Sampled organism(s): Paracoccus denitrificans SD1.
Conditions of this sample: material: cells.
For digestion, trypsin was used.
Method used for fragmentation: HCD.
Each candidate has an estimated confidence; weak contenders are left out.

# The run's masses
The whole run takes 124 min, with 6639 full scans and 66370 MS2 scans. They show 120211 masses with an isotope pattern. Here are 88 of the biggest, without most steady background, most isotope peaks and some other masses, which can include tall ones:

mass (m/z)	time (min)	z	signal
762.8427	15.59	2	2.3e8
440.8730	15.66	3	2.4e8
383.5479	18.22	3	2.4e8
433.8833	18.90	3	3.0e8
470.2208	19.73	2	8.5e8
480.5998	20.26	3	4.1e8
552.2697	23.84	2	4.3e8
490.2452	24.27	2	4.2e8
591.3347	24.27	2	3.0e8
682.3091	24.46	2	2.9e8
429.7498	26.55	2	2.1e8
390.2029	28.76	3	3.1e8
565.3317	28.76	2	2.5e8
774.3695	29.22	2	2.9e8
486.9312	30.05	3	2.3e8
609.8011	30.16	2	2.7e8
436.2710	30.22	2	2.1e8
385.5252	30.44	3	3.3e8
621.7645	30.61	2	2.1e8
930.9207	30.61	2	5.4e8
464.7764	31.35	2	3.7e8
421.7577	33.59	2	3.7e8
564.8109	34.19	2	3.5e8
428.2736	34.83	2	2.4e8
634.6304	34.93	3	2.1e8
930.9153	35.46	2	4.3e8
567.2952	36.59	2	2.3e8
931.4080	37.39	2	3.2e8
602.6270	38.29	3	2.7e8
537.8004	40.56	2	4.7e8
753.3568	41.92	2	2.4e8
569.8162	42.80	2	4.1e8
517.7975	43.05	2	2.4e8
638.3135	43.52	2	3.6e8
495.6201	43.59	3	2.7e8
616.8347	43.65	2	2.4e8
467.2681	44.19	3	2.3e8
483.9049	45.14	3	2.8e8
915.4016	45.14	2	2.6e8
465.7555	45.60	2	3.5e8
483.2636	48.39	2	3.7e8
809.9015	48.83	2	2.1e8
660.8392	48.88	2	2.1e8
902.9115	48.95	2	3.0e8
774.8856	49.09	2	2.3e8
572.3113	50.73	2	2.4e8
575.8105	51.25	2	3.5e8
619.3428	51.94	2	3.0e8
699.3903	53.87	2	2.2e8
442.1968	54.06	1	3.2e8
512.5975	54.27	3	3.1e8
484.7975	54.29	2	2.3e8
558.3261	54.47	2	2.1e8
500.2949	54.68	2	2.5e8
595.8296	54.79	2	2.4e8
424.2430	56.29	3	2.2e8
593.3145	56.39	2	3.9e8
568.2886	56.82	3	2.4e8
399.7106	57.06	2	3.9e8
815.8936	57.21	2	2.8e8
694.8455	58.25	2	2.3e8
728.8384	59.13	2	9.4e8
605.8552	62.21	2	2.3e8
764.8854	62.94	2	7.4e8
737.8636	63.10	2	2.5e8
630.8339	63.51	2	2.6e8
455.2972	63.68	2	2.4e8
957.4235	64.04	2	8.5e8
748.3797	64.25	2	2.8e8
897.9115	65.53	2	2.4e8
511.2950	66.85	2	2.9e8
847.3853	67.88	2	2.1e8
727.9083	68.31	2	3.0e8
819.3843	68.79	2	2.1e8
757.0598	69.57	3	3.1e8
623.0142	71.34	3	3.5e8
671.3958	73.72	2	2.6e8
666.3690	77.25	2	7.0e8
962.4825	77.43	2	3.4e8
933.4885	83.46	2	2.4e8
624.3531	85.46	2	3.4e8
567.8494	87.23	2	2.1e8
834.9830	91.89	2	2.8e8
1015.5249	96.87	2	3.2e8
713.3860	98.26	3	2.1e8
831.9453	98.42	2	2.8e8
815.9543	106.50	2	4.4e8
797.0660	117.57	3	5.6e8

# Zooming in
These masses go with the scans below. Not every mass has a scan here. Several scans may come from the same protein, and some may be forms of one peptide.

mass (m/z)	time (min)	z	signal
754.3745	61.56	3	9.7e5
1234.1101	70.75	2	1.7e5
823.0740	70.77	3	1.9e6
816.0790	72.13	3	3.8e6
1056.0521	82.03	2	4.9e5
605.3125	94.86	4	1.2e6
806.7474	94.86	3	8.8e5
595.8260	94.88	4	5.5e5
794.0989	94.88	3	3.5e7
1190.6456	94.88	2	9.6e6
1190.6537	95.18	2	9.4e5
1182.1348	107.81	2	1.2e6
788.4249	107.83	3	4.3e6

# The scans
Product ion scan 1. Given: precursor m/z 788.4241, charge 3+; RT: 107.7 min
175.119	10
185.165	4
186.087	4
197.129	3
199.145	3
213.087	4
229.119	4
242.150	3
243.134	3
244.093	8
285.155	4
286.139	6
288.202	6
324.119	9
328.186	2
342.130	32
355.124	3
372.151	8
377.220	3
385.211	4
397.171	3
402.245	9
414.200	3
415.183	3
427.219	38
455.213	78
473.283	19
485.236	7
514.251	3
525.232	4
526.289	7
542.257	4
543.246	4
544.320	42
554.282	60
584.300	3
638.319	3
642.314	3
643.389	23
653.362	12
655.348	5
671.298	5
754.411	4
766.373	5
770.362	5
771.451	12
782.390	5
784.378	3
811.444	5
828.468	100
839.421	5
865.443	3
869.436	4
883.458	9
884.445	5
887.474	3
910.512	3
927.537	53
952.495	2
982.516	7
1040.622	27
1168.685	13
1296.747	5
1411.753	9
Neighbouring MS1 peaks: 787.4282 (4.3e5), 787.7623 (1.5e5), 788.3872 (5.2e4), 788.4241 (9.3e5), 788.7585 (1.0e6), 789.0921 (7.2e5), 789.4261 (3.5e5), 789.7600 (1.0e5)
Peak identities:
y1	175.119
GQ internal	186.087
VV internal	199.145
b2	213.087
VE internal	229.119
QL internal	242.150
EI internal	243.134
DQ internal	244.093
VGQ internal	285.155
VEG internal	286.139
y2	288.202
b3-H2O	324.119
VVE internal	328.186
b3	342.130
DQQ internal	372.151
VVEG internal	385.211
y3	402.245
GIDQ internal	414.200
EGID internal	415.183
a4	427.219
b4	455.213
y4	473.283
IDQQ internal	485.236
a5	526.289
y5	544.320
b5	554.282
y6	643.389
y7	771.451
b7	782.390
y8-NH3	811.444
y8	828.468
b8	839.421
y9-NH3	910.512
y9	927.537
b9	952.495
y10	1040.622
y11	1168.685
y12	1296.747
y13	1411.753
Best candidate: [Gln->pyro-Glu]-QTEIVVEGIDQQLVGQVAANIR, 99%
Source protein: Large ribosomal subunit protein uL6 (rplF, A1B042)

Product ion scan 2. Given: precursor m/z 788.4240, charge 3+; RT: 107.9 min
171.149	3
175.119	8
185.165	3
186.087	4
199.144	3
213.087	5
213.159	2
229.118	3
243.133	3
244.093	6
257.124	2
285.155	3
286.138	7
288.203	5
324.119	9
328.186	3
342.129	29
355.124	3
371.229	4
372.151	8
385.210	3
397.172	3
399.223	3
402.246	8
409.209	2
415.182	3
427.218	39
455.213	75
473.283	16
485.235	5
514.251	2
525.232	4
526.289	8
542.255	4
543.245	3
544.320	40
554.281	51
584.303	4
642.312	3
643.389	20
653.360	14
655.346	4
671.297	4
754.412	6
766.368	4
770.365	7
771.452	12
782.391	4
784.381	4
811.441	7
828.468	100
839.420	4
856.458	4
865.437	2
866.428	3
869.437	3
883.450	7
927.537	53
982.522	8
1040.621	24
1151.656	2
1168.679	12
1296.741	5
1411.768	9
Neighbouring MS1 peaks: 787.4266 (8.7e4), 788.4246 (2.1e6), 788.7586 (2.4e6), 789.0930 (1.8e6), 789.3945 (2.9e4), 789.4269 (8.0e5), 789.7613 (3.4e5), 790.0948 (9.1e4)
The same precursor as scan 1 and at about the same time. Recurring here: that scan's y6, y7, y8, y9, y10, y11, y12 and y13.
Peak identities:
VV-CO internal	171.149
y1	175.119
IV-CO internal	185.165
GQ internal	186.087
VV internal	199.144
b2	213.087
IV internal	213.159
VE internal	229.118
EI internal	243.133
DQ internal	244.093
QQ internal	257.124
VGQ internal	285.155
VEG internal	286.138
y2	288.203
b3-H2O	324.119
VVE internal	328.186
b3	342.129
DQQ internal	372.151
VVEG internal	385.210
VEGI internal	399.223
y3	402.246
EGID internal	415.182
a4	427.218
b4	455.213
y4	473.283
IDQQ internal	485.235
a5	526.289
y5	544.320
b5	554.281
y6	643.389
y7	771.452
b7	782.391
y8-NH3	811.441
y8	828.468
b8	839.420
y9	927.537
y10	1040.621
y11-NH3	1151.656
y11	1168.679
y12	1296.741
y13	1411.768
Best candidate: [Gln->pyro-Glu]-QTEIVVEGIDQQLVGQVAANIR, 99%
Source protein: Large ribosomal subunit protein uL6 (rplF, A1B042)

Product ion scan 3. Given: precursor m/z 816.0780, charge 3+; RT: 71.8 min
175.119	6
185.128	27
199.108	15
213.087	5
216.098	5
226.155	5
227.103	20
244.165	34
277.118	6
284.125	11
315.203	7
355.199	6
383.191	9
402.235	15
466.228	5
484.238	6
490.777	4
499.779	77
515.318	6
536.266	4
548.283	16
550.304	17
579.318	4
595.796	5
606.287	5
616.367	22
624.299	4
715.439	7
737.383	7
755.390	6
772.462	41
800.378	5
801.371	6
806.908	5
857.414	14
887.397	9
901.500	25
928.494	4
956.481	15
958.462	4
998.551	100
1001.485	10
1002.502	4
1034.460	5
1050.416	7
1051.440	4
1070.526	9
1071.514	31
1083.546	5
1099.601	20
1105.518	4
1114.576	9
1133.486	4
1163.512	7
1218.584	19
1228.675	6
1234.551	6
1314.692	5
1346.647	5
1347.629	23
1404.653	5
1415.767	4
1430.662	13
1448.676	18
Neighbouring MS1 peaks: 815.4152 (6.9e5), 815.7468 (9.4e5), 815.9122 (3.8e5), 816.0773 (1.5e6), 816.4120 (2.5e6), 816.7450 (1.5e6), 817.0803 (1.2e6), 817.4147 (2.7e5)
Peak identities:
b2	185.128
TP internal	199.108
y2-H2O	226.155
PE internal	227.103
y2	244.165
FE internal	277.118
PEG internal	284.125
y3	315.203
PEGV internal	383.191
y4	402.235
PEGVT internal	484.238
y10-H2O 2+	490.777
y10 2+	499.779
y5	515.318
b10 2+	536.266
y11 2+	550.304
y6	616.367
y7	715.439
y8	772.462
b8	857.414
y9	901.500
a9	928.494
b9	956.481
y10	998.551
b10	1071.514
y11	1099.601
b11	1218.584
b12	1347.629
b13-H2O	1430.662
b13	1448.676
Best candidate: LALGYSHDVN[Deamidated]FETPEGVTISAPK, 98%
Source protein: Large ribosomal subunit protein uL6 (rplF, A1B042)

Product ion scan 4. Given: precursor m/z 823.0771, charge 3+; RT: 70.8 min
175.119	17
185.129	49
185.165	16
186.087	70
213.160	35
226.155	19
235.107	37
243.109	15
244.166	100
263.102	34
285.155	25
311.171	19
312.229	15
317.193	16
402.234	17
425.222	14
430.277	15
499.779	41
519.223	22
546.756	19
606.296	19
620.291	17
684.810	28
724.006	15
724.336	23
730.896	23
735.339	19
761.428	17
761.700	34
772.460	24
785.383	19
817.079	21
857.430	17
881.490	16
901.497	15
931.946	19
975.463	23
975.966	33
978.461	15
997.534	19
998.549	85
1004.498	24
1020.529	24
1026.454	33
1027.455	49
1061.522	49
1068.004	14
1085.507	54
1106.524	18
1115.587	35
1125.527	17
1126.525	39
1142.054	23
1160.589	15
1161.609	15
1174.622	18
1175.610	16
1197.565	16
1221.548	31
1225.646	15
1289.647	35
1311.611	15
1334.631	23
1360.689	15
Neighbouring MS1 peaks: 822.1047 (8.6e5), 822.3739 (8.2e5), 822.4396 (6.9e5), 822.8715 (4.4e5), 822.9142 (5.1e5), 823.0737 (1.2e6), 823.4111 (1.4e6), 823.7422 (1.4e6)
Relative to scan 3, this peptide measures about 21.00 Da heavier. Recurring here: that scan's b2, y2, y4, y8, y9, y10 and y10 2+. Moved by the same mass, divided by the ion's charge: scan 3's b10 2+ to 546.756.
Peak identities:
b2	185.129
y2-H2O	226.155
y2	244.166
y4	402.234
y10 2+	499.779
b10 2+	546.756
b11 2+	620.291
b12 2+	684.810
y20 3+	724.006
y20 3+ iso1	724.336
b13 2+	735.339
y21 3+	761.700
y8	772.460
y22 3+	785.383
y9	901.497
y17 2+	931.946
y18 2+	975.463
y18 2+ iso1	975.966
b9	978.461
y10	998.549
b20-H2O 2+	1068.004
y20 2+	1085.507
y21 2+	1142.054
Best candidate: LALGYSHDVNFETPEGVTISAPK plus a sodium ion in place of a proton (+21.982 Da), site not determined, 90%
Source protein: Large ribosomal subunit protein uL6 (rplF, A1B042)

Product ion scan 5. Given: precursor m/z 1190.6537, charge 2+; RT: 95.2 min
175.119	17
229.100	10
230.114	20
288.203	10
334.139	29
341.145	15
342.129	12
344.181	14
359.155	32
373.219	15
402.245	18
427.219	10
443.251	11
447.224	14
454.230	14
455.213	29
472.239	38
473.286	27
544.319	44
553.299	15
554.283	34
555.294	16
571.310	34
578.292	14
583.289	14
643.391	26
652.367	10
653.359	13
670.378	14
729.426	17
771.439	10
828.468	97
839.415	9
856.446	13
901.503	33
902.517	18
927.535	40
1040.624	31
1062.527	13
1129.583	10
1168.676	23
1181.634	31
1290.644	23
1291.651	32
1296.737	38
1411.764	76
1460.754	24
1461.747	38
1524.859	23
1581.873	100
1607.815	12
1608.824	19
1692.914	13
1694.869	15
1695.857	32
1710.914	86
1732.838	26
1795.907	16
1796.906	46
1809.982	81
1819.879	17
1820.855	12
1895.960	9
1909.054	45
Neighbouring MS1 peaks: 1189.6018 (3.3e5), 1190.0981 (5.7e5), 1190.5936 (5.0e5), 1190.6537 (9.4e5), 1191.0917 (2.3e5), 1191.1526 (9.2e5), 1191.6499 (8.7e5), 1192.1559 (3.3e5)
Compared with scan 1, this peptide measures about 17.04 Da heavier. Shared peaks include that scan's y6, y7, y8, y9, y10, y11, y12 and y13. Shifted by that mass: that scan's b5 to 571.310, b8 to 856.446.
Peak identities:
y1	175.119
b2	230.114
y2	288.203
b3-H2O	341.145
b3-NH3	342.129
TEI internal	344.181
b3	359.155
y3	402.245
TEIV internal	443.251
b4-H2O	454.230
b4-NH3	455.213
b4	472.239
y4	473.286
y5	544.319
b5-H2O	553.299
b5-NH3	554.283
b5	571.310
y6	643.391
b6-H2O	652.367
b6-NH3	653.359
b6	670.378
y7	771.439
y8	828.468
b8-NH3	839.415
b8	856.446
y9	927.535
y10	1040.624
y11	1168.676
prec-H2O 2+	1181.634
y12	1296.737
y13	1411.764
y14	1524.859
y15	1581.873
y16-H2O	1692.914
y16	1710.914
y17	1809.982
y18	1909.054
Best candidate: QTEIVVEGIDQQLVGQVAANIR, 90%
Source protein: Large ribosomal subunit protein uL6 (rplF, A1B042)

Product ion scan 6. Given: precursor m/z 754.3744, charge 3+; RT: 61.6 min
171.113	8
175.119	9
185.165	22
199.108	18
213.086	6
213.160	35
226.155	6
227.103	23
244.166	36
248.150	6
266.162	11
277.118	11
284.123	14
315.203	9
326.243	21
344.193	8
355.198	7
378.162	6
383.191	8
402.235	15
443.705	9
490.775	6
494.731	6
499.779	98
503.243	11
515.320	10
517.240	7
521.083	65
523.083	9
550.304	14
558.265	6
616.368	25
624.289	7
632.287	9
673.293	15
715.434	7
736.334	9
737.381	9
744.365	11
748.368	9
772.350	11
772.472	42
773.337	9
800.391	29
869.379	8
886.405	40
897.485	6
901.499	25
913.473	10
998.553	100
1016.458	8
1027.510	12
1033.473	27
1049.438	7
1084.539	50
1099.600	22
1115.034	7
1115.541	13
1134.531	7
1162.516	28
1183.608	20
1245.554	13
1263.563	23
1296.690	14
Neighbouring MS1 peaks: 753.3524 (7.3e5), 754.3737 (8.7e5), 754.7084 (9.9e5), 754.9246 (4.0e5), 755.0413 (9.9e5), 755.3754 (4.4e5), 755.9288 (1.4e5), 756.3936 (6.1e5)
Compared with scan 3, the neutral mass is about 185.11 Da lighter. Recurring here: that scan's y5, y6, y7, y9, y10, y10 2+, y11 and y11 2+. Moved by the same mass, divided by the ion's charge: scan 3's b10 to 886.405 (b8 here), b10 2+ to 443.705 (b8 2+ here), b11 to 1033.473 (b9 here), b12 to 1162.516 (b10 here), b13 to 1263.563 (b11 here).
Peak identities:
b2	171.113
TP internal	199.108
y2-H2O	226.155
PE internal	227.103
y2	244.166
FE internal	277.118
PEG internal	284.123
y3	315.203
PEGV internal	383.191
y4	402.235
b8 2+	443.705
y10-H2O 2+	490.775
y10 2+	499.779
y5	515.320
b9 2+	517.240
y11 2+	550.304
b5	558.265
y6	616.368
b11 2+	632.287
b6	673.293
y7	715.434
b13-H2O 2+	736.334
prec-H2O 3+	748.368
b8-NH3	869.379
b8	886.405
y9	901.499
y10	998.553
b9	1033.473
y11	1099.600
b10	1162.516
b11-H2O	1245.554
b11	1263.563
Best candidate: LGYSHDVNFETPEGVTISAPK, 99%
Source protein: Large ribosomal subunit protein uL6 (rplF, A1B042)

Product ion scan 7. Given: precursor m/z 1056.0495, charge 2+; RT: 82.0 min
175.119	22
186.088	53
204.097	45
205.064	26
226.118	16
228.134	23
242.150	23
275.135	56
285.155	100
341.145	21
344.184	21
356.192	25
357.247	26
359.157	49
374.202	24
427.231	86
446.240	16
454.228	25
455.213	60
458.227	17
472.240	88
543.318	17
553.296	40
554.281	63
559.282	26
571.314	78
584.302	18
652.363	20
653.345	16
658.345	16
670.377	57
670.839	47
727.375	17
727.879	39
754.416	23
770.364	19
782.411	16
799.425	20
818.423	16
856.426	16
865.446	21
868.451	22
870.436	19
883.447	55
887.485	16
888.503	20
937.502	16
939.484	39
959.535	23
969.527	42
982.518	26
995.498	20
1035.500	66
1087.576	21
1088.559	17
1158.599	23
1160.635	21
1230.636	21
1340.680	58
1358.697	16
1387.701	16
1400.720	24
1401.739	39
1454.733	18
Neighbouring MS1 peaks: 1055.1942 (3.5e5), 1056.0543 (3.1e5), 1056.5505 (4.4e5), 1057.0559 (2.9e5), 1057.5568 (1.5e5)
Against scan 5, this peptide measures about 269.21 Da lighter. The peaks in common include that scan's b3, b4, b5, b6 and b8.
Peak identities:
y2-H2O	186.088
y2	204.097
QV internal	228.134
QL internal	242.150
y3	275.135
VGQ internal	285.155
b3-H2O	341.145
TEI internal	344.184
y4-H2O	356.192
b3	359.157
y4	374.202
b4-H2O	454.228
b4-NH3	455.213
b4	472.240
b5-H2O	553.296
b5-NH3	554.281
y6	559.282
b5	571.314
b6-H2O	652.363
b6-NH3	653.345
y7	658.345
b6	670.377
y8-NH3	754.416
b7	799.425
b8	856.426
b9	969.527
b12	1340.680
Best candidate: QTEIVVEGIDQQLVGQVAAN, 99%
Source protein: Large ribosomal subunit protein uL6 (rplF, A1B042)

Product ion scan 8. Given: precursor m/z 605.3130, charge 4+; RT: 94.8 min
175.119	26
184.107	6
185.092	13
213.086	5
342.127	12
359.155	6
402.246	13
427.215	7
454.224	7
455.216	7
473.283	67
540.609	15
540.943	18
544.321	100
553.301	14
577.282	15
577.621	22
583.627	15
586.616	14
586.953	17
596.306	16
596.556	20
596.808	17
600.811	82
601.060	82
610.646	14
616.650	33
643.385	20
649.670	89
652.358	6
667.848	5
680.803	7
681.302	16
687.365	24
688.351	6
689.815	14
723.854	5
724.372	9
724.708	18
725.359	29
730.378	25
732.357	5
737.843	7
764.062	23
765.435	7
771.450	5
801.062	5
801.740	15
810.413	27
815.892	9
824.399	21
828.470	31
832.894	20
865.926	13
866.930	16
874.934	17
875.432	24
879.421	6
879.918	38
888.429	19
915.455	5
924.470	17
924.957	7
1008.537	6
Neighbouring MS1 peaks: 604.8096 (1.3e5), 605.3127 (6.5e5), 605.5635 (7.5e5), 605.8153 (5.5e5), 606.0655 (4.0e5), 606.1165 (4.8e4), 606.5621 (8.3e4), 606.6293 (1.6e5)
Against scan 5, this peptide measures about 37.93 Da heavier. Shared peaks include scan 5's b3, y1, y3, y4, y5, y6, y7 and y8.
Peak identities:
y1	175.119
b2-NH3	213.086
b3-NH3	342.127
b3	359.155
y3	402.246
b4-H2O	454.224
b4-NH3	455.216
y4	473.283
y5	544.321
b5-H2O	553.301
prec-H2O 4+	600.811
prec-NH3 4+	601.060
y6	643.385
y13 2+	725.359
y7	771.450
y15 2+	810.413
y8	828.470
y16-H2O 2+	865.926
y16 2+	874.934
y16 2+ iso1	875.432
y17-H2O 2+	915.455
y17 2+	924.470
Best candidate: QTEIVVEGIDQQLVGQVAANIR and a calcium ion in place of two protons (+37.947 Da), position not fixed by the fragments, 90%
Source protein: Large ribosomal subunit protein uL6 (rplF, A1B042)

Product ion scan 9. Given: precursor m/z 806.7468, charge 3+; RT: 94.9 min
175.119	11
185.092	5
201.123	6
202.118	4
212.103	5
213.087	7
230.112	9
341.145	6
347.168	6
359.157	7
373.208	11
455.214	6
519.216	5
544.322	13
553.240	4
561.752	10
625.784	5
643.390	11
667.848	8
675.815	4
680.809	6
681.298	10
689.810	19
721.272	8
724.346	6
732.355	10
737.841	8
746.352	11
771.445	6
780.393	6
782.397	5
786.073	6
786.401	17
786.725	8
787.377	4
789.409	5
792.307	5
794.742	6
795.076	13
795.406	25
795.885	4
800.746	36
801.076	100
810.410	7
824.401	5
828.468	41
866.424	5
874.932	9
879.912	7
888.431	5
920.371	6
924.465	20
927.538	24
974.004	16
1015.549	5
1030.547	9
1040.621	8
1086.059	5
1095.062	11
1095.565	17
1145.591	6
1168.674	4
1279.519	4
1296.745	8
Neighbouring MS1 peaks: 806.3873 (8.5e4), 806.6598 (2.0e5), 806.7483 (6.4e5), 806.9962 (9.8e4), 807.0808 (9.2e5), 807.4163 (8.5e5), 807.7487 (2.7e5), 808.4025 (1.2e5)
Same neutral mass as scan 8, in a different charge state and at about the same time. Recurring here: scan 8's y1, y5, y6, y7, y8, y15 2+, y16 2+ and y17 2+.
Peak identities:
y1	175.119
a2	202.118
b2-H2O	212.103
b2-NH3	213.087
b2	230.112
b3-H2O	341.145
b3	359.157
b4-NH3	455.214
y5	544.322
y6	643.390
y7	771.445
b7-NH3	782.397
prec-H2O 3+	800.746
prec-NH3 3+	801.076
y15 2+	810.410
y8	828.468
y16-NH3 2+	866.424
y16 2+	874.932
y17 2+	924.465
y9	927.538
y18 2+	974.004
y19 2+	1030.547
y10	1040.621
y20-H2O 2+	1086.059
y20 2+	1095.062
y20 2+ iso1	1095.565
y21 2+	1145.591
y11	1168.674
y12	1296.745
Best candidate: QTEIVVEGIDQQLVGQVAANIR plus a calcium ion in place of two protons (+37.947 Da), site not determined, 90%
Source protein: Large ribosomal subunit protein uL6 (rplF, A1B042)

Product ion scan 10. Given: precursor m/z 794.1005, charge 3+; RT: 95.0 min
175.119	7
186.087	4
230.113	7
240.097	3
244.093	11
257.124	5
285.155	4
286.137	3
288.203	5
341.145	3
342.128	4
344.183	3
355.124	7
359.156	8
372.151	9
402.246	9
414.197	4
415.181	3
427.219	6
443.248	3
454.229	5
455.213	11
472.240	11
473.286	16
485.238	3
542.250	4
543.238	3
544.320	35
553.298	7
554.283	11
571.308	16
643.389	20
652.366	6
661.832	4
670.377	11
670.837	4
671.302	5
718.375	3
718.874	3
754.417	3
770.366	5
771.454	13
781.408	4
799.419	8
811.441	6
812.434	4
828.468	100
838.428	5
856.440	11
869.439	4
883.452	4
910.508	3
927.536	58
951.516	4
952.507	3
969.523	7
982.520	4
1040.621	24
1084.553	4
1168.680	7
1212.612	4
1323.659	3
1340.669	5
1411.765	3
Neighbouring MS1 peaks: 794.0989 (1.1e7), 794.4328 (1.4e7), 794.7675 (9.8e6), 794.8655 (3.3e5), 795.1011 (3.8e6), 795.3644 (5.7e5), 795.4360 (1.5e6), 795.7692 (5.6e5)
The same neutral mass as scan 5, in a different charge state and at about the same time. The peaks in common include that scan's y5, y6, y7, y8, y9, y10, y11 and y13.
Peak identities:
y1	175.119
GQ internal	186.087
b2	230.113
DQ internal	244.093
QQ internal	257.124
VGQ internal	285.155
VEG internal	286.137
y2	288.203
b3-H2O	341.145
b3-NH3	342.128
TEI internal	344.183
b3	359.156
DQQ internal	372.151
y3	402.246
GIDQ internal	414.197
EGID internal	415.181
TEIV internal	443.248
b4-H2O	454.229
b4-NH3	455.213
b4	472.240
y4	473.286
IDQQ internal	485.238
y5	544.320
b5-H2O	553.298
b5-NH3	554.283
b5	571.308
y6	643.389
b6-H2O	652.366
b6	670.377
y7-NH3	754.417
y7	771.454
b7-H2O	781.408
b7	799.419
y8-NH3	811.441
y8	828.468
b8-H2O	838.428
b8	856.440
y9-NH3	910.508
y9	927.536
b9-H2O	951.516
b9	969.523
y10	1040.621
b10	1084.553
y11	1168.680
b11	1212.612
b12	1340.669
y13	1411.765
Best candidate: QTEIVVEGIDQQLVGQVAANIR, 99%
Source protein: Large ribosomal subunit protein uL6 (rplF, A1B042)

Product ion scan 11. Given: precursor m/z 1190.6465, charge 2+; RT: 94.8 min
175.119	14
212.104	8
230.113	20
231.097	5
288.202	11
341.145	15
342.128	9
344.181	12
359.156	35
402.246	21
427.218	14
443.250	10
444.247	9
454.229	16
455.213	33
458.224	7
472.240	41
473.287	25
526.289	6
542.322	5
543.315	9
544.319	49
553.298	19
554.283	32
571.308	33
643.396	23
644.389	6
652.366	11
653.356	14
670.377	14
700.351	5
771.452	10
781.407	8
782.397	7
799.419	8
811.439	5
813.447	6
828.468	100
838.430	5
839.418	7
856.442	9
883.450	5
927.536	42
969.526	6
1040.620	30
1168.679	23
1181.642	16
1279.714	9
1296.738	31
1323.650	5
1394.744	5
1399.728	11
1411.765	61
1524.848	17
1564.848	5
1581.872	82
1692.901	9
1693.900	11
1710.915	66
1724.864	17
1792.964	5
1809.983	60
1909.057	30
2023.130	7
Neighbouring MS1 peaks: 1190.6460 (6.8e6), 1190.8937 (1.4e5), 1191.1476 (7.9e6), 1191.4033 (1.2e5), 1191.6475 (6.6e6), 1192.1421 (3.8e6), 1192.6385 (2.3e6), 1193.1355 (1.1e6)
Same neutral mass as scan 10, at another charge and at about the same time. Shared peaks include scan 10's y4, y5, y7, y8, y9, y10, y11 and y13.
Peak identities:
y1	175.119
b2-H2O	212.104
b2	230.113
TE internal	231.097
y2	288.202
b3-H2O	341.145
b3-NH3	342.128
TEI internal	344.181
b3	359.156
y3	402.246
TEIV internal	443.250
a4	444.247
b4-H2O	454.229
b4-NH3	455.213
b4	472.240
y4	473.287
a5	543.315
y5	544.319
b5-H2O	553.298
b5-NH3	554.283
b5	571.308
b6-H2O	652.366
b6-NH3	653.356
b6	670.377
y7	771.452
b7-H2O	781.407
b7-NH3	782.397
b7	799.419
y8-NH3	811.439
y8	828.468
b8-H2O	838.430
b8-NH3	839.418
b8	856.442
y9	927.536
b9	969.526
y10	1040.620
y11	1168.679
prec-H2O 2+	1181.642
y12-NH3	1279.714
y12	1296.738
b12-NH3	1323.650
y13-NH3	1394.744
y13	1411.765
y14	1524.848
y15-NH3	1564.848
y15	1581.872
y16-H2O	1692.901
y16-NH3	1693.900
y16	1710.915
y17-NH3	1792.964
y17	1809.983
y18	1909.057
Best candidate: QTEIVVEGIDQQLVGQVAANIR, 99%
Source protein: Large ribosomal subunit protein uL6 (rplF, A1B042)

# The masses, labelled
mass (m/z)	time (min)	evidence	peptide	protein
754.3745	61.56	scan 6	LGYSHDVNFETPEGVTISAPK	rplF
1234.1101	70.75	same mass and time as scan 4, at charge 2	LALGYSHDVNFETPEGVTISAPK and a sodium ion in place of a proton (+21.982 Da), position not fixed by the fragments	rplF
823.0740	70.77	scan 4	LALGYSHDVNFETPEGVTISAPK with a sodium ion in place of a proton (+21.982 Da) (unlocalised)	rplF
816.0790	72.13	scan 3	LALGYSHDVN[Deamidated]FETPEGVTISAPK	rplF
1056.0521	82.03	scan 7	QTEIVVEGIDQQLVGQVAAN	rplF
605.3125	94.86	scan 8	QTEIVVEGIDQQLVGQVAANIR plus a calcium ion in place of two protons (+37.947 Da), site not determined	rplF
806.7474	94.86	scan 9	QTEIVVEGIDQQLVGQVAANIR with a calcium ion in place of two protons (+37.947 Da); the site is not settled	rplF
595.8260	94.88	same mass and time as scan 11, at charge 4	QTEIVVEGIDQQLVGQVAANIR	rplF
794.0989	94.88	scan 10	QTEIVVEGIDQQLVGQVAANIR	rplF
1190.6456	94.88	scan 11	QTEIVVEGIDQQLVGQVAANIR	rplF
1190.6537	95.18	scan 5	QTEIVVEGIDQQLVGQVAANIR	rplF
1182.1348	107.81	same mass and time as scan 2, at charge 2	[Gln->pyro-Glu]-QTEIVVEGIDQQLVGQVAANIR	rplF
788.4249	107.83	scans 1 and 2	[Gln->pyro-Glu]-QTEIVVEGIDQQLVGQVAANIR	rplF

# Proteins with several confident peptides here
- Scans 1, 2, 3, 4, 5, 6, 7, 8, 9, 10 and 11: 4 peptides of Large ribosomal subunit protein uL6 (rplF, A1B042). These scans cover residues 105-149 of its 177 residues.